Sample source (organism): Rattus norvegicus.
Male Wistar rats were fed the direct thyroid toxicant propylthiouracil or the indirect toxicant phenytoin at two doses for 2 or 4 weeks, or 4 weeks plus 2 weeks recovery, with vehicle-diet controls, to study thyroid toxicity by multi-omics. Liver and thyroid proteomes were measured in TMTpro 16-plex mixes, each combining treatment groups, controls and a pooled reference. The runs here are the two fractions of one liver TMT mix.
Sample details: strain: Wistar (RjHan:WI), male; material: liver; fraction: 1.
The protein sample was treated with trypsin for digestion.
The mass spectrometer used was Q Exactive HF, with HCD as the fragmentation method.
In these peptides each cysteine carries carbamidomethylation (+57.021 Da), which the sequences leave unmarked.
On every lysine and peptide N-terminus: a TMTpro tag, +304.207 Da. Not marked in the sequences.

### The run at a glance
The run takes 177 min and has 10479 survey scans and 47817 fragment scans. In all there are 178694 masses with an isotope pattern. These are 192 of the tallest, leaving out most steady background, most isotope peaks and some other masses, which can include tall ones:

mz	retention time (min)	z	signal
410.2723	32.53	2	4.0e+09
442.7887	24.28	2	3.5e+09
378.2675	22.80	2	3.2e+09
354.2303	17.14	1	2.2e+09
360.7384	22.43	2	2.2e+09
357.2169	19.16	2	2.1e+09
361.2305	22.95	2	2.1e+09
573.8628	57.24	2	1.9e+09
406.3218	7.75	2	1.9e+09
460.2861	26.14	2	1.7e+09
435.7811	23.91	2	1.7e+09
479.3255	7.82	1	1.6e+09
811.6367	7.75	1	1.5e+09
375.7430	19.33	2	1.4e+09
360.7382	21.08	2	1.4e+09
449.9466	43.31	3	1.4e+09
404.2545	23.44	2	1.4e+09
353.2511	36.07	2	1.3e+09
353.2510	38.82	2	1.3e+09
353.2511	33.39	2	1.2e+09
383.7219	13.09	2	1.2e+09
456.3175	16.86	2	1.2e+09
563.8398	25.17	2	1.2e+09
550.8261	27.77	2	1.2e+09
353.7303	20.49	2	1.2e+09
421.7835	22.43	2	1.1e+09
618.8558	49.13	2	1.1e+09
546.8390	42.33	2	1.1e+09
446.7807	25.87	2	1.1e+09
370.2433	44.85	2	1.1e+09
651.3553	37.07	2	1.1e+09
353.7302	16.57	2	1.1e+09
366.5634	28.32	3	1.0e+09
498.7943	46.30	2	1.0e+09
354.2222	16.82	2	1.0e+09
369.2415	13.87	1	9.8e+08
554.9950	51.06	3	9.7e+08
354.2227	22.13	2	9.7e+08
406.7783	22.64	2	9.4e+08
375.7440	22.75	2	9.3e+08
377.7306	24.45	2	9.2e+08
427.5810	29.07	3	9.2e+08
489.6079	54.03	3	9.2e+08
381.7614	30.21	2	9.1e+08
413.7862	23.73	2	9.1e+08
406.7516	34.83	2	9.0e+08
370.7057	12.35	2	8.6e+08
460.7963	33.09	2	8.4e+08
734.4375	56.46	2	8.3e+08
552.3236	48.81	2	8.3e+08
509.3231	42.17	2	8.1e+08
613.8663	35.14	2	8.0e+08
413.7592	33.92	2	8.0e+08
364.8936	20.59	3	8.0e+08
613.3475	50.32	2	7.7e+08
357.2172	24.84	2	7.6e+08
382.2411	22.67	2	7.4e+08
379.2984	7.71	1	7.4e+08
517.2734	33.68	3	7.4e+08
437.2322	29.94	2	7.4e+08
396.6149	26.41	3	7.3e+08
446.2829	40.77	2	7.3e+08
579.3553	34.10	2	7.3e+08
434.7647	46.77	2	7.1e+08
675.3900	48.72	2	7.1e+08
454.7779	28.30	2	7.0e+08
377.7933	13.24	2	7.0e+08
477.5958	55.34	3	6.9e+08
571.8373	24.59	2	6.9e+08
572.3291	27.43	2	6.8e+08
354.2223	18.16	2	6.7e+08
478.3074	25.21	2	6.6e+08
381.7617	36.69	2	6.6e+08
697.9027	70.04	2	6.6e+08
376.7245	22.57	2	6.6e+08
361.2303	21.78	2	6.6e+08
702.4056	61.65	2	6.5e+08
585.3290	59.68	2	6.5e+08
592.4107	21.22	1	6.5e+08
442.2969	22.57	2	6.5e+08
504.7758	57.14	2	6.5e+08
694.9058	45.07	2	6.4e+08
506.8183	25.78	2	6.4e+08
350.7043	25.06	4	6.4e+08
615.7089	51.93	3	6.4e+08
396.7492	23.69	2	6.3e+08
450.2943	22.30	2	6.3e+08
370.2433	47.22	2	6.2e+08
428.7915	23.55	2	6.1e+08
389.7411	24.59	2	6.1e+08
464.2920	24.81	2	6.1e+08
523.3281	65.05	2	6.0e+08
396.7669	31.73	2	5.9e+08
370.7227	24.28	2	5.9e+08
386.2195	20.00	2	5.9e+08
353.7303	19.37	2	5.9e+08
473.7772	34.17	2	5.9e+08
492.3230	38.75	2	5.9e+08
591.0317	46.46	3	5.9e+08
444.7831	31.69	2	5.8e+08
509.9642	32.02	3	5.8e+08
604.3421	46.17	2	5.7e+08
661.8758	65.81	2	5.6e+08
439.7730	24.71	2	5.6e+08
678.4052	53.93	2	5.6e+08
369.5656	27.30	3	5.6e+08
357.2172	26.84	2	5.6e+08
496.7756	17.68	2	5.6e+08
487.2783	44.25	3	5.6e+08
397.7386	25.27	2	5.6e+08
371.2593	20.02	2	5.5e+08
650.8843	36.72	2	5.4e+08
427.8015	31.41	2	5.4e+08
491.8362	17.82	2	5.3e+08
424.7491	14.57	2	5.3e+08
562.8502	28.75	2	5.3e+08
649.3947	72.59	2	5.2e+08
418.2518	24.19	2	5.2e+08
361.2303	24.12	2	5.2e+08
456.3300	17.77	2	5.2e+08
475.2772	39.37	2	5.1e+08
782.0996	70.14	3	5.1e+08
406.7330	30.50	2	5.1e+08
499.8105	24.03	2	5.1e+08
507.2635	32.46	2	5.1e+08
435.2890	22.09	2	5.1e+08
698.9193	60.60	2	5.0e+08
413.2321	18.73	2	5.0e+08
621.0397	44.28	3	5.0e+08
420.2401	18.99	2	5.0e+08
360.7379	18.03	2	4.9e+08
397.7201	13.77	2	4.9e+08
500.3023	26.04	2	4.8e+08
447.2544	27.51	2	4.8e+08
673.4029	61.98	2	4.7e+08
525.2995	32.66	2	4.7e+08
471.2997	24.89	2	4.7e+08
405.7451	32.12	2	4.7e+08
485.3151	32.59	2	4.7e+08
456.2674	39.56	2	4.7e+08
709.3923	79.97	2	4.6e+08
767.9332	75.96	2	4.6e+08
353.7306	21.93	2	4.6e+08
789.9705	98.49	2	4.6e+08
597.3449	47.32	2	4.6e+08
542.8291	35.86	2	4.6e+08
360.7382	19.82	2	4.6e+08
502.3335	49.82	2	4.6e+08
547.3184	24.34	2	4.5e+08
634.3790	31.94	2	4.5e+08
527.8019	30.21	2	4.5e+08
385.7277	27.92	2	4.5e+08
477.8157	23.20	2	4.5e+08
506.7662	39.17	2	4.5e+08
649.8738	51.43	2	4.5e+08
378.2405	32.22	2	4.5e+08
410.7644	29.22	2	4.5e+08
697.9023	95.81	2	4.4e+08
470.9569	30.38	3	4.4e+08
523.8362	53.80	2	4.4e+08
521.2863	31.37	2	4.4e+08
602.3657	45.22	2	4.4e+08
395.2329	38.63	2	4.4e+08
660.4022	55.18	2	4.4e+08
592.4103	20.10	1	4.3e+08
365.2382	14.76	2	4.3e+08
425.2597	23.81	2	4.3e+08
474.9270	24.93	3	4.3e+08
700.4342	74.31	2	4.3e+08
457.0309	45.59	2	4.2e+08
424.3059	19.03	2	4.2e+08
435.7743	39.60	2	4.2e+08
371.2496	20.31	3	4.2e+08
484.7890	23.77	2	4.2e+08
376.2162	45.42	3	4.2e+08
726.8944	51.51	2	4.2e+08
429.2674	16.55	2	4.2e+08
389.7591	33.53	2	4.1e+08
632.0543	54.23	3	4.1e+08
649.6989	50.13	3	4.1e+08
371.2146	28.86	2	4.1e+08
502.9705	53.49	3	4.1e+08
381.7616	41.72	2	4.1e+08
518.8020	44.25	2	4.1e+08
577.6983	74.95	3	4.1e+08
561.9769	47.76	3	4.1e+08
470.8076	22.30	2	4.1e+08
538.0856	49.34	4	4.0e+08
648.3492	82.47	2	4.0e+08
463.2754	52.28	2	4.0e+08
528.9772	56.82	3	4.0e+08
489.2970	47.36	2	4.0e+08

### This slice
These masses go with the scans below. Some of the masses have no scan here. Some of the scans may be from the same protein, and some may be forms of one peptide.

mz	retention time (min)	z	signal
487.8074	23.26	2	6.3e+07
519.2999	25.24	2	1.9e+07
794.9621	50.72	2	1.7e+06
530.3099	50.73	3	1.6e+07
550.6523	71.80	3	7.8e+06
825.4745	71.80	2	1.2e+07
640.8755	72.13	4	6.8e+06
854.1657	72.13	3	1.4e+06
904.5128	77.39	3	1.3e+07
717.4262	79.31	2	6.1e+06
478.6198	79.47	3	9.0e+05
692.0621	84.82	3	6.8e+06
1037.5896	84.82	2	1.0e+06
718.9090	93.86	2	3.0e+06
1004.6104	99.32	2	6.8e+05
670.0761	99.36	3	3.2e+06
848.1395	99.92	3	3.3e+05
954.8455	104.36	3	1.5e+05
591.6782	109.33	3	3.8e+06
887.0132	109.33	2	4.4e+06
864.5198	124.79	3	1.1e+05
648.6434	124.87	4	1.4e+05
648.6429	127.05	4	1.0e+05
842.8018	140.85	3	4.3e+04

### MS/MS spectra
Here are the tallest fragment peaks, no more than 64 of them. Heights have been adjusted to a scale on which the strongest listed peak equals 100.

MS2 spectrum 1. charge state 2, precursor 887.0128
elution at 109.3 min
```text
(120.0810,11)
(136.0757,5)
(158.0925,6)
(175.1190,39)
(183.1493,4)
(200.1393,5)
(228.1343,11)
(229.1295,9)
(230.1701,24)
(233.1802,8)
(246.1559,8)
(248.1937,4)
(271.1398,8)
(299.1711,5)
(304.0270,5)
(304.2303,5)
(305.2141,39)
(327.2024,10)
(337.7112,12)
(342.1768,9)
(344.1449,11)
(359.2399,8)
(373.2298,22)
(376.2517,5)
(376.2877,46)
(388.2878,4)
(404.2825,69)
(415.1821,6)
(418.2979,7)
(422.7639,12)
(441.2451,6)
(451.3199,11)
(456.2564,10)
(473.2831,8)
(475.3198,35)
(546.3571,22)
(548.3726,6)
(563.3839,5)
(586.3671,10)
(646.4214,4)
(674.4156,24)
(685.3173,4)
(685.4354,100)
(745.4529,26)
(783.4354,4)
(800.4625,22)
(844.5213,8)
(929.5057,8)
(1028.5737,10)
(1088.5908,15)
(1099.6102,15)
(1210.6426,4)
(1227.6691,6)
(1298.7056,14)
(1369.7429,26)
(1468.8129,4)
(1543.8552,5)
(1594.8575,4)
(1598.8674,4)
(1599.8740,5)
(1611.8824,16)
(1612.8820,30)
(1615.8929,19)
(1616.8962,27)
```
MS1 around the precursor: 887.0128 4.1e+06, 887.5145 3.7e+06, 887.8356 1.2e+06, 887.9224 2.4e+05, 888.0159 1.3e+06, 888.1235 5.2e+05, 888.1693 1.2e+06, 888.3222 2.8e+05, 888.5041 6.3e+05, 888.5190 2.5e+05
Ions assigned:
158.0925  y1-NH3
175.1190  y1
200.1393  int LN-CO
228.1343  int LN
229.1295  y2-NH3
246.1559  y2
271.1398  int AAQ
299.1711  int QAV
305.2141  cleaved tag
327.2024  int VLN
342.1768  int AAQA
344.1449  int VED
359.2399  y3
376.2877  a1
404.2825  b1
415.1821  int AVED
456.2564  y4-NH3
473.2831  y4
475.3198  b2
546.3571  b3
586.3671  y5
646.4214  a4
674.4156  b4
685.4354  y6
745.4529  b5
783.4354  y7-NH3
800.4625  y7
844.5213  b6
929.5057  y8
1028.5737  y9
1088.5908  b8
1099.6102  y10
1210.6426  y11-NH3
1227.6691  y11
1298.7056  y12
1369.7429  y13
Shortlist:
1. VAAQAVEDVLNIAR: firm, 99%

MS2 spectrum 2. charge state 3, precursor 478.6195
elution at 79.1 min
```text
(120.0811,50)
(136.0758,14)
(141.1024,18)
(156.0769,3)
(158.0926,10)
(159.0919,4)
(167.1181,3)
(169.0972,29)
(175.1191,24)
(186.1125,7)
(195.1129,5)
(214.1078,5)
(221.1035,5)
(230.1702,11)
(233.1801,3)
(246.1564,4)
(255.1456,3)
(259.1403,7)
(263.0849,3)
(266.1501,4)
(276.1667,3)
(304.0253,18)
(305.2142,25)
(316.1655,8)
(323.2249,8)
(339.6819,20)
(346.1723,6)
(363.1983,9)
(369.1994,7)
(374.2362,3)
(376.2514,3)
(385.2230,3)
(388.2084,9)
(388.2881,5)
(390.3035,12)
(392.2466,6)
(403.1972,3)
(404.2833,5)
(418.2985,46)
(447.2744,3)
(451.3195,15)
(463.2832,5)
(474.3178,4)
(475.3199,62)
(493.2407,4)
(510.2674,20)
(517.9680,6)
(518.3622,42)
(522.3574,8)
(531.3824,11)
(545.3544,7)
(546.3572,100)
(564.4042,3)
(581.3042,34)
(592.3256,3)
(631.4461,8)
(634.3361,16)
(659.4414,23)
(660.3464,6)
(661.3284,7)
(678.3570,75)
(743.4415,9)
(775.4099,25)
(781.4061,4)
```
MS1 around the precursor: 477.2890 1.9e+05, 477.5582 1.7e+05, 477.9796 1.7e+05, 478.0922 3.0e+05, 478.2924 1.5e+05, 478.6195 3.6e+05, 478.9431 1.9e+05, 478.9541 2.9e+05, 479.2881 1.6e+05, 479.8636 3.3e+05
Ions assigned:
120.0811  Imm-F
141.1024  int PA-CO
158.0926  y1-NH3
167.1181  int PP-CO
169.0972  int PA
175.1191  y1
195.1129  int PP
259.1403  y2-NH3
266.1501  int PPA
276.1667  y2
305.2142  cleaved tag
316.1655  int PAF
339.6819  y6++
346.1723  y3-NH3
363.1983  y3
388.2084  y7++
390.3035  a1
403.1972  int PAFS
418.2985  b1
475.3199  b2
493.2407  y4-NH3
510.2674  y4
518.3622  a3
546.3572  b3
581.3042  y5
631.4461  a4
659.4414  b4
660.3464  y6-H2O
661.3284  y6-NH3
678.3570  y6
775.4099  y7
Shortlist:
1. LGALPPAFSTR: firm, 99%

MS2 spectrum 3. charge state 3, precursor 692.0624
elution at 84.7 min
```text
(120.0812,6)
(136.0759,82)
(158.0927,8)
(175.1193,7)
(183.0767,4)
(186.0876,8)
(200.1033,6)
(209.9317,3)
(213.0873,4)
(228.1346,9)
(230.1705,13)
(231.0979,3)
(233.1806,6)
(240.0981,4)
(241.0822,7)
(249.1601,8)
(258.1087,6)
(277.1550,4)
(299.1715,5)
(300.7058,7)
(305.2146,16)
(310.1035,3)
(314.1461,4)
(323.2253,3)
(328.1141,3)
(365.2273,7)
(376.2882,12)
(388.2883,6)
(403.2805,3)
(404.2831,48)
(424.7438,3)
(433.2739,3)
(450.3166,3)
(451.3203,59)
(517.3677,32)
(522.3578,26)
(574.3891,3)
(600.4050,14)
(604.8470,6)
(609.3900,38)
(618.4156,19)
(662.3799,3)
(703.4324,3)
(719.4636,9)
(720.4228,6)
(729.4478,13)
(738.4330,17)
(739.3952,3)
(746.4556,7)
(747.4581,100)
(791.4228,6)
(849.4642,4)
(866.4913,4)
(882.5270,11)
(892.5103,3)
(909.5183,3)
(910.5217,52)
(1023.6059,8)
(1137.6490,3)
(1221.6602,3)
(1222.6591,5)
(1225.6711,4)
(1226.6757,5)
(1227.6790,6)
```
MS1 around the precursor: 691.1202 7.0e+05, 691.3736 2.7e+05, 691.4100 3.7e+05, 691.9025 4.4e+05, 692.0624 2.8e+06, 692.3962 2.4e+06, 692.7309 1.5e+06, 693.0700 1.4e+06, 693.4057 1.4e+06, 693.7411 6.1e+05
Ions assigned:
136.0759  Imm-Y
158.0927  int NA-CO
186.0876  int NA
200.1033  int AQ
213.0873  int TE-H2O
228.1346  int LN
231.0979  int TE
240.0981  int QE-H2O
249.1601  int YL-CO
258.1087  int QE
277.1550  int YL
299.1715  int LNA
305.2146  cleaved tag
314.1461  int NAQ
376.2882  a1
404.2831  b1
424.7438  y5-H2O++
451.3203  y1
517.3677  b2
522.3578  y2
600.4050  b3-H2O
609.3900  y3
618.4156  b3
719.4636  a4
720.4228  y4-H2O
729.4478  b4-H2O
738.4330  y4
747.4581  b4
849.4642  y5-NH3
866.4913  y5
882.5270  a5
892.5103  b5-H2O
910.5217  b5
1023.6059  b6
1137.6490  b7
Shortlist:
1. VITEYLNAQESAK: firm, 99%

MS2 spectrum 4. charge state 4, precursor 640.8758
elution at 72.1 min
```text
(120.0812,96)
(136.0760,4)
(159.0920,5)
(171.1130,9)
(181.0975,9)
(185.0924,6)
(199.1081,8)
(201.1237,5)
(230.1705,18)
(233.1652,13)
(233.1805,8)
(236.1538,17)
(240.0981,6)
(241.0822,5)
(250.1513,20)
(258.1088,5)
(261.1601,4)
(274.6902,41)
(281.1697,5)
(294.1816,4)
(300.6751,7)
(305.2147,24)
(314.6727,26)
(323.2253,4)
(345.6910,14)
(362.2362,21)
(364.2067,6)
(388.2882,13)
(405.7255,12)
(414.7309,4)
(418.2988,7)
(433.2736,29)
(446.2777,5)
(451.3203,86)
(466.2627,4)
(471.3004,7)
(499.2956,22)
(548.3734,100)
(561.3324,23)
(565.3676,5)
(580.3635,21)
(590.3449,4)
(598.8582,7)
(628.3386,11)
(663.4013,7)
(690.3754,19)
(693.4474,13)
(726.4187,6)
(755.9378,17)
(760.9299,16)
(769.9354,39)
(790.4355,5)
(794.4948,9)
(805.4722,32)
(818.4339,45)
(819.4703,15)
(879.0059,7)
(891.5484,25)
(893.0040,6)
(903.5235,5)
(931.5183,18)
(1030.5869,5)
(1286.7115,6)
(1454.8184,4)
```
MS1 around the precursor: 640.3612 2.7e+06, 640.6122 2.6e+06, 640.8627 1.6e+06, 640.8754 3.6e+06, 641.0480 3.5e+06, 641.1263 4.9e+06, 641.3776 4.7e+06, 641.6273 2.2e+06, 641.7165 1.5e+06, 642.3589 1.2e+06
Ions assigned:
120.0812  Imm-F
185.0924  int PS
201.1237  int VT
233.1652  int FL-CO
250.1513  b2++
261.1601  int FL
274.6902  y2++
305.2147  cleaved tag
314.6727  b3++
362.2362  b1
364.2067  b4++
405.7255  b5-H2O++
414.7309  b5++
451.3203  y1
471.3004  a2
499.2956  b2
548.3734  y2
590.3449  b8-NH3++
598.8582  b8++
628.3386  b3
663.4013  y3
726.4187  b11++
769.9354  b12++
819.4703  b13++
893.0040  b14++
Shortlist:
1. GHEVTVLRPSASVFLDPK: firm, 99%

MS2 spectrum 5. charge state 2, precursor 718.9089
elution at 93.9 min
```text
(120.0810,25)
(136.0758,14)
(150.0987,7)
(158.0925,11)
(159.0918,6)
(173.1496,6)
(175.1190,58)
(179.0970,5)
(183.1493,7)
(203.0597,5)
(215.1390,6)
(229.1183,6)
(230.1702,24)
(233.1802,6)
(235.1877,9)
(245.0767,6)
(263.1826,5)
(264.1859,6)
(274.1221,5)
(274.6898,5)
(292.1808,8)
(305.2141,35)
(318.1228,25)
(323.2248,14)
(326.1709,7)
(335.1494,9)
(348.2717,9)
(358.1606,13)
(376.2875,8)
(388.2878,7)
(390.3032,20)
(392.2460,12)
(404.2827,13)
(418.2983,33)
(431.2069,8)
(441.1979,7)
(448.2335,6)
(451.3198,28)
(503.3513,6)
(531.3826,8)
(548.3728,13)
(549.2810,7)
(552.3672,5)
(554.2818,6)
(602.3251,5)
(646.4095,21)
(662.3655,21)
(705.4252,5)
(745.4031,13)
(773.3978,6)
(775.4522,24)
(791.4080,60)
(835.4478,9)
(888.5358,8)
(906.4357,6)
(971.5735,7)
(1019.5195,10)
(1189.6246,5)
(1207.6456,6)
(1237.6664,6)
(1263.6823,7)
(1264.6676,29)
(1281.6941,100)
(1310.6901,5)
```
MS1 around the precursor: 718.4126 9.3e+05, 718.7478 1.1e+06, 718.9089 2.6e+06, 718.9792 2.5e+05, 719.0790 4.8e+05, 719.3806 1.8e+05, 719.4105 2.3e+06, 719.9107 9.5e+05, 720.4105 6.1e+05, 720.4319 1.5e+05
Ions assigned:
158.0925  y1-NH3
175.1190  y1
305.2141  cleaved tag
318.1228  y2-NH3
335.1494  y2
358.1606  int LDE
390.3032  a1
418.2983  b1
431.2069  y3-NH3
448.2335  y3
531.3826  b2
549.2810  y4
646.4095  b3
662.3655  y5
773.3978  y6-H2O
775.4522  b4
791.4080  y6
888.5358  b5
906.4357  y7
971.5735  b6-H2O
1019.5195  y8
Shortlist:
1. ILDELTLCR: firm, 99%

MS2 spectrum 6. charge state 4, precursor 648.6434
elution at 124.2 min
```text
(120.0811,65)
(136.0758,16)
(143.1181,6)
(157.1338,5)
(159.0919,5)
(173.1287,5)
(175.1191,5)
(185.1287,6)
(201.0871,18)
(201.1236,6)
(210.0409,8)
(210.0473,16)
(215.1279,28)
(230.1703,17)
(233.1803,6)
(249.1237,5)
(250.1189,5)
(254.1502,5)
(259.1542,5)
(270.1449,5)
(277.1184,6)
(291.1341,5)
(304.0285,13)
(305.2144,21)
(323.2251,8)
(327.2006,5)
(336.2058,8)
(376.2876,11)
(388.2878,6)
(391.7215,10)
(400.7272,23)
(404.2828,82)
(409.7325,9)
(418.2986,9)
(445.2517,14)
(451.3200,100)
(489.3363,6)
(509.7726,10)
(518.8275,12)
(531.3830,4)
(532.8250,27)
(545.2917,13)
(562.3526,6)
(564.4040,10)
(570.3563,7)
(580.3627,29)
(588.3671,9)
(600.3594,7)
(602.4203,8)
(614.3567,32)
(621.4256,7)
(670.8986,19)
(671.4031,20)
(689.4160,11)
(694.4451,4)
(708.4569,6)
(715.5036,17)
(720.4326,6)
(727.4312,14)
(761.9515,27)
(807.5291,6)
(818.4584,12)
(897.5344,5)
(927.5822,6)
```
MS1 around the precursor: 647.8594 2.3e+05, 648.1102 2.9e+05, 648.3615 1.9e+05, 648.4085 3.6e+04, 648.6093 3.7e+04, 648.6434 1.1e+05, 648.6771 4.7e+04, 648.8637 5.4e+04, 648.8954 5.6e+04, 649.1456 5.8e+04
Ions assigned:
136.0758  Imm-Y
305.2144  cleaved tag
451.3200  y1
489.3363  b2
532.8250  b7++
564.4040  y2
602.4203  b3
614.3567  b8++
621.4256  y3
670.8986  b9++
671.4031  b9++ iso1
708.4569  y4
715.5036  b4
720.4326  b10++
761.9515  b11-H2O++
927.5822  b6
Shortlist:
1. ALLLPDHYLVTVMLSGIK: firm, 99%
Likely also present: VPSTEAEALASSLMGLFEK/4 at m/z 647.86, with y2 580.3627, b3 588.3671, b4 689.4160, y3 727.4312, b5 818.4584, y5 897.5344

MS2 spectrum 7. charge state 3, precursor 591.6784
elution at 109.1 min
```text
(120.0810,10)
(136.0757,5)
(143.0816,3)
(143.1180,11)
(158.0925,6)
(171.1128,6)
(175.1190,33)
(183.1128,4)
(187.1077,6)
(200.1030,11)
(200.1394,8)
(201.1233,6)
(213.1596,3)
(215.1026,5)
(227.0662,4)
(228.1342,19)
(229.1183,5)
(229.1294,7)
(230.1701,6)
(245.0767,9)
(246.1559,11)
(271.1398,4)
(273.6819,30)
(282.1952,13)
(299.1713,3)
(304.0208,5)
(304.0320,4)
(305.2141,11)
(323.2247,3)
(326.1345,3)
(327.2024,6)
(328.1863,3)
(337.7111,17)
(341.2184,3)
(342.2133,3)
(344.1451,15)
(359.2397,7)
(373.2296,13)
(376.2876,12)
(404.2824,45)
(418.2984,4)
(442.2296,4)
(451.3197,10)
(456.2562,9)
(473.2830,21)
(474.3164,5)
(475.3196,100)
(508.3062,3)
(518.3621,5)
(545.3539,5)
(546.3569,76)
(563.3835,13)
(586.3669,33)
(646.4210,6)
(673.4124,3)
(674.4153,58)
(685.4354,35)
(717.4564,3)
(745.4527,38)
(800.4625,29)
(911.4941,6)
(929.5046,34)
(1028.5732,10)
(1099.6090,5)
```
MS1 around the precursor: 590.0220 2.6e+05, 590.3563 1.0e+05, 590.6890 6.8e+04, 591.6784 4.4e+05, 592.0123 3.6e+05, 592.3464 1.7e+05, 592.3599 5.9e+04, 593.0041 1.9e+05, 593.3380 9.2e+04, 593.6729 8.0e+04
Same neutral mass as scan 1, at another charge and at about the same time. Recurring here: scan 1's y3, y4, y5, y6, y7, y8, y9 and y10.
Ions assigned:
143.0816  int AA
143.1180  int AV-CO
158.0925  y1-NH3
171.1128  int AV
175.1190  y1
187.1077  int DV-CO
200.1030  int AQ
200.1394  int LN-CO
201.1233  int VE-CO
213.1596  int VL
215.1026  int DV
227.0662  int ED-H2O
228.1342  int LN
229.1183  int VE
229.1294  y2-NH3
245.0767  int ED
246.1559  y2
271.1398  int AAQ
299.1713  int QAV
305.2141  cleaved tag
326.1345  int VED-H2O
327.2024  int VLN
328.1863  int DVL
341.2184  int LNI
342.2133  y3-NH3
344.1451  int VED
359.2397  y3
376.2876  a1
404.2824  b1
442.2296  int DVLN
456.2562  y4-NH3
473.2830  y4
475.3196  b2
518.3621  a3
546.3569  b3
586.3669  y5
646.4210  a4
674.4153  b4
685.4354  y6
717.4564  a5
745.4527  b5
800.4625  y7
911.4941  y8-H2O
929.5046  y8
1028.5732  y9
1099.6090  y10
Shortlist:
1. VAAQAVEDVLNIAR: firm, 99%

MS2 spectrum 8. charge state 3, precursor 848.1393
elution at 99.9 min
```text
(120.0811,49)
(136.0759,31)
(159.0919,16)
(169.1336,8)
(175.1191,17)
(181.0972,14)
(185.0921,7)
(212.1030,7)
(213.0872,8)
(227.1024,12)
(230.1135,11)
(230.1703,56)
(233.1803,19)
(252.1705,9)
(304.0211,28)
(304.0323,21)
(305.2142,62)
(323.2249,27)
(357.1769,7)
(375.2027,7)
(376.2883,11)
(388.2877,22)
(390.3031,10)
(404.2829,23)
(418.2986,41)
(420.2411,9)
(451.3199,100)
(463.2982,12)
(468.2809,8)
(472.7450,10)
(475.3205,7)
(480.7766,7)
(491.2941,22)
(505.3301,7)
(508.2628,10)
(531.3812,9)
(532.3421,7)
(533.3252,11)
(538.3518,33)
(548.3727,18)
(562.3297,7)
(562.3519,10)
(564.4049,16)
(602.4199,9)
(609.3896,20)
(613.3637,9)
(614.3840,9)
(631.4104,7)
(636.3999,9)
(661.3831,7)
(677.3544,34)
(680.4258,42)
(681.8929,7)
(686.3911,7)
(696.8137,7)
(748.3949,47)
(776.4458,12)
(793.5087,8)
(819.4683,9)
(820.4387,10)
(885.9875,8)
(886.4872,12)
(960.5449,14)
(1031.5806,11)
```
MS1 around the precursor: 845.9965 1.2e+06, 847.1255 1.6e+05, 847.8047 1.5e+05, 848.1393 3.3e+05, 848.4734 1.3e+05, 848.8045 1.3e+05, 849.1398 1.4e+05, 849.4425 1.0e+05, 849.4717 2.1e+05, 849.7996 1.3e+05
Ions assigned:
159.0919  Imm-W
212.1030  int AAS-H2O
230.1135  int AAS
305.2142  cleaved tag
357.1769  int ADAV
451.3199  y1
463.2982  a1
491.2941  b1
538.3518  y2
562.3297  b2
609.3896  y3
677.3544  b3
680.4258  y4
748.3949  b4
793.5087  y5
960.5449  b6
1031.5806  b7
Shortlist:
1. WADAVIAAGGDGTM[Oxidation]LLAASK: good, 90%

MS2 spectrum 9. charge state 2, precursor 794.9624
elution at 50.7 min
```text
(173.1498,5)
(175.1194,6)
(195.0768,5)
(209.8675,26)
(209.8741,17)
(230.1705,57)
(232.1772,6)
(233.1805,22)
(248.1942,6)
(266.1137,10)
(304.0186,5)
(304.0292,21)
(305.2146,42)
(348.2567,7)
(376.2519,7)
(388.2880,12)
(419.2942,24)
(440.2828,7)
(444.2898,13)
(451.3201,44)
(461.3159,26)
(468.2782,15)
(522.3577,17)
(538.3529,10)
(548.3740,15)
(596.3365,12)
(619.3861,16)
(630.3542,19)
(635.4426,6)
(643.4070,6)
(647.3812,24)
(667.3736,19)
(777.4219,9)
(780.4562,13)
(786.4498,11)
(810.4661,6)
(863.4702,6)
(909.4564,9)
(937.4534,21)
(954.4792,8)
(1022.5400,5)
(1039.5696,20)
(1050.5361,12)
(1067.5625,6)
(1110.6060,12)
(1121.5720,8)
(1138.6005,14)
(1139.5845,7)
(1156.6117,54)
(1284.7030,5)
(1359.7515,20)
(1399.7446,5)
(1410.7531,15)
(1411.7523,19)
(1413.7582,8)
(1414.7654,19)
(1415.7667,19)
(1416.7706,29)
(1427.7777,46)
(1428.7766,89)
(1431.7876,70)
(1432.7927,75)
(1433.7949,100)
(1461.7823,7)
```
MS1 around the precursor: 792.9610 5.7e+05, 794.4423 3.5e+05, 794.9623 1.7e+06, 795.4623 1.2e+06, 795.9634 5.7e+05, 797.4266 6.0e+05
Ions assigned:
305.2146  cleaved tag
451.3201  y1
461.3159  b1
522.3577  y2
619.3861  a3
630.3542  b3-NH3
635.4426  y3
647.3812  b3
777.4219  b4-NH3
786.4498  prec-NH3++
937.4534  b5-NH3
954.4792  b5
1039.5696  a6
1050.5361  b6-NH3
1067.5625  b6
1110.6060  a7
1121.5720  b7-NH3
1138.6005  b7
Shortlist:
1. RGEFCIAK: firm, 99%

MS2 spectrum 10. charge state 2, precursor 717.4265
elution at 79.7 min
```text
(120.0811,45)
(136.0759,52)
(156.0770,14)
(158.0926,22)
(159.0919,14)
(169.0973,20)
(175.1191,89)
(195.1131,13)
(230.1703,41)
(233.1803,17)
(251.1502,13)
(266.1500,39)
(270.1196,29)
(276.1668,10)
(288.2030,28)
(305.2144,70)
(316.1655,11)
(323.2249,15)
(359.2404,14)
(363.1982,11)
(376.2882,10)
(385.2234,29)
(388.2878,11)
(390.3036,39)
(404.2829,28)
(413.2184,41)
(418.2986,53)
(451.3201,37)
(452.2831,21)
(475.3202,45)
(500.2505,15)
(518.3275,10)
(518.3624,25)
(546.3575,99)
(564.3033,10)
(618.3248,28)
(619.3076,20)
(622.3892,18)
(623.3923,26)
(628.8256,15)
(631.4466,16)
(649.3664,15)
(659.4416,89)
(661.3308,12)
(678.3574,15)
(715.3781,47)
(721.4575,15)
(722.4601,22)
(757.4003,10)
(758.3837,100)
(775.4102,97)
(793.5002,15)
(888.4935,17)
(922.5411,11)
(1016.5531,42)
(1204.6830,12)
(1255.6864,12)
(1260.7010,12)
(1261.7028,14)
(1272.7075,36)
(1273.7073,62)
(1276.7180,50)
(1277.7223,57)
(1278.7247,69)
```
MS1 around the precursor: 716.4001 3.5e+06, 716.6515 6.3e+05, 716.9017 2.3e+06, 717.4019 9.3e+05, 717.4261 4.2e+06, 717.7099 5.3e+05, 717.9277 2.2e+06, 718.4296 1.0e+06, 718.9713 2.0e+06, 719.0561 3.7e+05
Same neutral mass as scan 2, at another charge. The peaks in common include that scan's b2, b3, b4, y1, y2, y3, y6 and y7.
Ions assigned:
120.0811  Imm-F
158.0926  y1-NH3
169.0973  int PA
175.1191  y1
195.1131  int PP
266.1500  int PPA
276.1668  y2
305.2144  cleaved tag
316.1655  int PAF
363.1982  y3
390.3036  a1
413.2184  int PPAF
418.2986  b1
475.3202  b2
500.2505  int PPAFS
518.3624  a3
546.3575  b3
631.4466  a4
659.4416  b4
661.3308  y6-NH3
678.3574  y6
757.4003  y7-H2O
758.3837  y7-NH3
775.4102  y7
888.4935  y8
1016.5531  y10
Shortlist:
1. LGALPPAFSTR: firm, 99%

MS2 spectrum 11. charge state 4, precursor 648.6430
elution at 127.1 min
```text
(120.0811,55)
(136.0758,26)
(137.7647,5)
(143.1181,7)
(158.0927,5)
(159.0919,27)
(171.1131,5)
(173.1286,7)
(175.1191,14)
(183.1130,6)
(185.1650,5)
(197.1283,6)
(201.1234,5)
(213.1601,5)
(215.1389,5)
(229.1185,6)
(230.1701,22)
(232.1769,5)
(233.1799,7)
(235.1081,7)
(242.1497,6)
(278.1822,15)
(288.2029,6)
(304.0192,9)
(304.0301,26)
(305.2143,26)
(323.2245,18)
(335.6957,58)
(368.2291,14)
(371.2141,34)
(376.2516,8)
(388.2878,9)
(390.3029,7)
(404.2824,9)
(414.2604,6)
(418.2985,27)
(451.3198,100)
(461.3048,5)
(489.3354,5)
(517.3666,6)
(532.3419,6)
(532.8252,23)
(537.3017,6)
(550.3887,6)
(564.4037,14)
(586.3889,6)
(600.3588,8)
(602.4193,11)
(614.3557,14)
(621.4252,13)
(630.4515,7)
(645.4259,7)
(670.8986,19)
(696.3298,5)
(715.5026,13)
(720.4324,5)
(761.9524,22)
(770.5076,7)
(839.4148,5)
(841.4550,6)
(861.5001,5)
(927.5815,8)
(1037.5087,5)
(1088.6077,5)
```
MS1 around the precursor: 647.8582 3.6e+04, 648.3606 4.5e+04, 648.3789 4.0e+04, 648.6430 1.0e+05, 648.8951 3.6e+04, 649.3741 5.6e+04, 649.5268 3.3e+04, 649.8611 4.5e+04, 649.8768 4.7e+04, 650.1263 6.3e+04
Same precursor as scan 6, but 3 min later. The peaks in common include that scan's b6, b7++, b8++, b9++, b10++, y1, y2 and y3.
Ions assigned:
136.0758  Imm-Y
305.2143  cleaved tag
376.2516  b1
451.3198  y1
489.3354  b2
532.8252  b7++
564.4037  y2
602.4193  b3
614.3557  b8++
621.4252  y3
670.8986  b9++
715.5026  b4
720.4324  b10++
761.9524  b11-H2O++
927.5815  b6
Shortlist:
1. ALLLPDHYLVTVMLSGIK: firm, 99%

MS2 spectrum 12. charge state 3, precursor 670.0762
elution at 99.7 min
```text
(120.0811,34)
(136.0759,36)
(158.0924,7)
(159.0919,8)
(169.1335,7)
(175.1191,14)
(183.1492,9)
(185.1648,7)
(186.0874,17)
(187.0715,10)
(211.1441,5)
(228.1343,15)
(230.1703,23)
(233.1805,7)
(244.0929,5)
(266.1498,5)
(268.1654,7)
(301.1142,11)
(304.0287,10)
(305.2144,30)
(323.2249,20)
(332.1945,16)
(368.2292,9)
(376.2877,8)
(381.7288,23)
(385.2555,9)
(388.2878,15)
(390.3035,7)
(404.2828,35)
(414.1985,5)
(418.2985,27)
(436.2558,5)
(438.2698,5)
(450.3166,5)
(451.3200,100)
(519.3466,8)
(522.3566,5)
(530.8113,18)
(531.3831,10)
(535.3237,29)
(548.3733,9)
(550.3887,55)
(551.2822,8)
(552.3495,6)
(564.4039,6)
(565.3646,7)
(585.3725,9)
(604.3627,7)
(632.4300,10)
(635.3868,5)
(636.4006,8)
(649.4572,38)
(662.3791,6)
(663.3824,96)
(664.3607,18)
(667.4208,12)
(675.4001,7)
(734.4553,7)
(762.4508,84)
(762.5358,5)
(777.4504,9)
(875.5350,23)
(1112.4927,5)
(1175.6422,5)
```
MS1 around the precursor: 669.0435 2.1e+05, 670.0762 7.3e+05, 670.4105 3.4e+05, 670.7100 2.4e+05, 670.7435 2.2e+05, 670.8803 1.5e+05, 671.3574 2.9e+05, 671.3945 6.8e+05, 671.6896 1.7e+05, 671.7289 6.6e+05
Ions assigned:
158.0924  int NA-CO
186.0874  int NA
187.0715  int AD
228.1343  int QV
301.1142  int NAD
305.2144  cleaved tag
376.2877  a1
404.2828  b1
414.1985  int LNAD
451.3200  y1
535.3237  b2
550.3887  y2
632.4300  y3-NH3
635.3868  a3
649.4572  y3
663.3824  b3
734.4553  a4
762.4508  b4
762.5358  y4
875.5350  b5
1175.6422  b8
Shortlist:
1. VMQVLNADAIVVK: firm, 99%

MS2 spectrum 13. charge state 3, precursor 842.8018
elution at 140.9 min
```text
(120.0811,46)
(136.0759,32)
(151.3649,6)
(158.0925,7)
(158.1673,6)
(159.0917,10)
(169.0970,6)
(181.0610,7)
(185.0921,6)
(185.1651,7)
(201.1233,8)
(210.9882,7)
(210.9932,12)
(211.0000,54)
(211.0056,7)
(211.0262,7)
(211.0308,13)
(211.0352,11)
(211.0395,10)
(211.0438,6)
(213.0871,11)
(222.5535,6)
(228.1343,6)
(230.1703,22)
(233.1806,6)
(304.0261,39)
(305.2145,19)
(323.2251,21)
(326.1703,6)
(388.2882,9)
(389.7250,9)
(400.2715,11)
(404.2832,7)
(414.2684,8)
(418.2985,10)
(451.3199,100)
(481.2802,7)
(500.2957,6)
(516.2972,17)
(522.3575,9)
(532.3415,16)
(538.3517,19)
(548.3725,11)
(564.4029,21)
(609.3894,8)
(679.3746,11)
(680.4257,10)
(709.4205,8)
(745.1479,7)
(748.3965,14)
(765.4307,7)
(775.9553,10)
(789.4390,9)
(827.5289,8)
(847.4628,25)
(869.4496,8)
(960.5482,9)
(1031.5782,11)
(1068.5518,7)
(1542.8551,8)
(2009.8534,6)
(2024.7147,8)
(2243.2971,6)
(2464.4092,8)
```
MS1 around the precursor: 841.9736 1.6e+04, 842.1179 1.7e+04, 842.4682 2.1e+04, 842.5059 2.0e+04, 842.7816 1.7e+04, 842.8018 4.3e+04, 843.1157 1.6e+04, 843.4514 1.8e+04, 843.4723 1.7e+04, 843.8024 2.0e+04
Against scan 8, the neutral mass is about 16.01 Da lighter. Recurring here: that scan's b4, b6, b7, y1, y2, y3 and y4.
Ions assigned:
159.0917  Imm-W
305.2145  cleaved tag
451.3199  y1
538.3517  y2
609.3894  y3
679.3746  y19+++
680.4257  y4
748.3965  b4
847.4628  b5
960.5482  b6
1031.5782  b7
Shortlist:
1. WADAVIAAGGDGTMLLAASK: good, 90%

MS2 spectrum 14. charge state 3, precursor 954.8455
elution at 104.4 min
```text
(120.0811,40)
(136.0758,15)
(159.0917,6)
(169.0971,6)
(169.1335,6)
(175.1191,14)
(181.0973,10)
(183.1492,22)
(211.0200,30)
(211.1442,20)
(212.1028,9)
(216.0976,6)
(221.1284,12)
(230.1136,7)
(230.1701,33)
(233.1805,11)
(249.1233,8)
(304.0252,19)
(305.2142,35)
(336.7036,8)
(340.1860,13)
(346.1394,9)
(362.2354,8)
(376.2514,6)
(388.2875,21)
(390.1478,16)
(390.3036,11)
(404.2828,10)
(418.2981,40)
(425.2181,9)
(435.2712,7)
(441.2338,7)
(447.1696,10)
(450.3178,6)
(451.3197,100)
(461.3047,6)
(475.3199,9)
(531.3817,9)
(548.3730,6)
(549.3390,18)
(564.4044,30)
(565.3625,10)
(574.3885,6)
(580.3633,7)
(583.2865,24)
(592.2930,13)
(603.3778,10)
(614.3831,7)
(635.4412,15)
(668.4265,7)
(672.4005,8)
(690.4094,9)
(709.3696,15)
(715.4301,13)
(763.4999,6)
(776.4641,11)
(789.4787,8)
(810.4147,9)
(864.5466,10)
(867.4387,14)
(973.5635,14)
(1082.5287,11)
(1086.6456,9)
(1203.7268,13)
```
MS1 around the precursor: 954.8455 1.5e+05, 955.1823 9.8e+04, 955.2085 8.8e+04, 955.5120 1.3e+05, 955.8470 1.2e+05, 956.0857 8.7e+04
Ions assigned:
120.0811  Imm-F
305.2142  cleaved tag
340.1860  int PLE
390.3036  a1
418.2981  b1
441.2338  int PLET
451.3197  y1
549.3390  b2
564.4044  y2
635.4412  y3
709.3696  b3
763.4999  y4
810.4147  b4
864.5466  y5
867.4387  b5
1082.5287  b7
1203.7268  y8
Shortlist:
1. LMCTGSQTFESLPLETQALK: firm, 99%

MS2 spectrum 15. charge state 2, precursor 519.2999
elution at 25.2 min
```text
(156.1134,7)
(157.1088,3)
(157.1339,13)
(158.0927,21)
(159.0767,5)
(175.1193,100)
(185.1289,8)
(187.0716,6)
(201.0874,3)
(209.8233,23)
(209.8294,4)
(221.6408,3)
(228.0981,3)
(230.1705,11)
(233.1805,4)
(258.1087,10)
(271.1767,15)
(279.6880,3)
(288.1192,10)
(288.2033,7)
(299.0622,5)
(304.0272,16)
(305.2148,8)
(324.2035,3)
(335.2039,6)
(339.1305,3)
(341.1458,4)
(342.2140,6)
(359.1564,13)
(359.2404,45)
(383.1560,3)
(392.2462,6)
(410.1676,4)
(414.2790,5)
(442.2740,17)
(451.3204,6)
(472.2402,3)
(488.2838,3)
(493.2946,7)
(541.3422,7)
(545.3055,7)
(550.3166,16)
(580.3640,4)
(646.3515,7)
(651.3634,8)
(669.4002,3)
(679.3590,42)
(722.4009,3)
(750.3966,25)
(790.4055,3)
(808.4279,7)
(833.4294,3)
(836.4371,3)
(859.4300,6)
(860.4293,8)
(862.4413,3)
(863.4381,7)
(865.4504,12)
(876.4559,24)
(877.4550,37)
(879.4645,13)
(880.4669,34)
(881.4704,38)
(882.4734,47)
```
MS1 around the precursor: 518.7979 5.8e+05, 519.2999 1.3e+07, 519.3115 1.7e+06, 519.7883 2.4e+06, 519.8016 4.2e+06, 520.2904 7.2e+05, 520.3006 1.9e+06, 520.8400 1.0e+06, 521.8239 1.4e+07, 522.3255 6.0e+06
Ions assigned:
157.1088  y1-H2O
158.0927  y1-NH3
175.1193  y1
258.1087  int GEA
271.1767  y2-NH3
288.1192  int TGE
288.2033  y2
305.2148  cleaved tag
342.2140  y3-NH3
359.1564  int TGEA
359.2404  y3
392.2462  b1
488.2838  y4
493.2946  b2
545.3055  y5
550.3166  b3
646.3515  y6
651.3634  a4
679.3590  b4
722.4009  a5
750.3966  b5
Shortlist:
1. STGEAIR: firm, 99%

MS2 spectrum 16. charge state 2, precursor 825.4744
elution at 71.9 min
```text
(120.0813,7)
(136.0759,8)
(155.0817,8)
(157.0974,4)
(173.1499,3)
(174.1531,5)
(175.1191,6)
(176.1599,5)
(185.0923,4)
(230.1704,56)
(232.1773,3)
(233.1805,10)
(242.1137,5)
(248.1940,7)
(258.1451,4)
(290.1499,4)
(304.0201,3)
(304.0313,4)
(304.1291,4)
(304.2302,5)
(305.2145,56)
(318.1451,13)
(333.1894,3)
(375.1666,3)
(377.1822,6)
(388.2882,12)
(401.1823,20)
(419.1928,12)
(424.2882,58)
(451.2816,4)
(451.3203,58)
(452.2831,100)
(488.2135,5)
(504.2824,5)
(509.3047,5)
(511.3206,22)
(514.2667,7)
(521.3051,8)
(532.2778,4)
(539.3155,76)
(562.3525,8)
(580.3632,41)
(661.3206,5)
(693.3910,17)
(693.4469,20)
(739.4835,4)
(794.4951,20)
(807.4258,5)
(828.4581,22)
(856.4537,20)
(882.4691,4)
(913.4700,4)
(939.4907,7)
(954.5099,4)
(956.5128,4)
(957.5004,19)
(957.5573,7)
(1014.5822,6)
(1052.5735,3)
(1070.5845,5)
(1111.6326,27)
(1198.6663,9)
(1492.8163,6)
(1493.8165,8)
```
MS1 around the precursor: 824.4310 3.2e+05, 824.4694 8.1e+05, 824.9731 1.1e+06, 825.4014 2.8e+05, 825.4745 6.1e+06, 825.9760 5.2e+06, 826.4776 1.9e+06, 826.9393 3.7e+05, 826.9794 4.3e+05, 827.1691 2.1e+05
Ions assigned:
120.0813  Imm-F
136.0759  Imm-Y
155.0817  int PG
157.0974  int SP-CO
185.0923  int SP
242.1137  int SPG
305.2145  cleaved tag
318.1451  int PGY
419.1928  int PGYT
424.2882  a1
451.3203  y1
452.2831  b1
511.3206  a2
521.3051  b2-H2O
532.2778  int PGYTI
539.3155  b2
562.3525  y2-H2O
580.3632  y2
661.3206  int PGYTIE
693.3910  b4
693.4469  y3
794.4951  y4
828.4581  a5
856.4537  b5
939.4907  b6-H2O
957.5004  b6
957.5573  y5
1014.5822  y6
1052.5735  b7-H2O
1070.5845  b7
1111.6326  y7
1198.6663  y8
Shortlist:
1. FSPGYTIEK: firm, 99%

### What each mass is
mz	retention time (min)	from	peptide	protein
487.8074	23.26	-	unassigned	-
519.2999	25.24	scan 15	STGEAIR	Tcp1
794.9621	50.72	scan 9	RGEFCIAK	Snd1
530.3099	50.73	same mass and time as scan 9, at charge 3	RGEFCIAK	Snd1
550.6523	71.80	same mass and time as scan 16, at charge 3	FSPGYTIEK	a variant or close relative of Ugt2b15
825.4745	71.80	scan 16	FSPGYTIEK	a variant or close relative of Ugt2b15
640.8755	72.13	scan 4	GHEVTVLRPSASVFLDPK	a variant or close relative of Ugt2b15
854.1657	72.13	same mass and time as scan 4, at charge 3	GHEVTVLRPSASVFLDPK	a variant or close relative of Ugt2b15
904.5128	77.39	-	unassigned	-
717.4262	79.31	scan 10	LGALPPAFSTR	Snd1
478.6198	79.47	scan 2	LGALPPAFSTR	Snd1
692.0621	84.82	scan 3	VITEYLNAQESAK	Snd1
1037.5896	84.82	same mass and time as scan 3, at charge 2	VITEYLNAQESAK	Snd1
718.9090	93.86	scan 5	ILDELTLCR	-
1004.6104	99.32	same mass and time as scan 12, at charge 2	VMQVLNADAIVVK	Snd1
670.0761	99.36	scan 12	VMQVLNADAIVVK	Snd1
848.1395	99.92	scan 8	WADAVIAAGGDGTM[Oxidation]LLAASK	Nadk2
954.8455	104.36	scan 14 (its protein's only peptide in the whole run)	LMCTGSQTFESLPLETQALK	Efl1 (rests on one peptide)
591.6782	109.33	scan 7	VAAQAVEDVLNIAR	Nadk2
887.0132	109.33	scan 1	VAAQAVEDVLNIAR	Nadk2
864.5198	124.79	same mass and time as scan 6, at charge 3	ALLLPDHYLVTVMLSGIK	Snd1
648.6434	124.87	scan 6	ALLLPDHYLVTVMLSGIK	Snd1
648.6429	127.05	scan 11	ALLLPDHYLVTVMLSGIK	Snd1
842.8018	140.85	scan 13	WADAVIAAGGDGTMLLAASK	Nadk2

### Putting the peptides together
- Scans 1, 7, 8 and 13: 2 peptides of NAD kinase 2, mitochondrial (Nadk2, Q1HCL7). These scans cover residues 134-153 and 309-322 of its 425 residues.
- Scans 2, 3, 6, 9, 10, 11 and 12: 5 peptides of Staphylococcal nuclease domain-containing protein 1 (Snd1, Q66X93). These scans cover residues 209-226, 346-358, 731-738, 776-786 and 873-885 of its 909 residues.
- Scans 4 and 16: 2 peptides of UDP-glucuronosyltransferase 2B15 (Ugt2b15, P36511) or of its close relatives.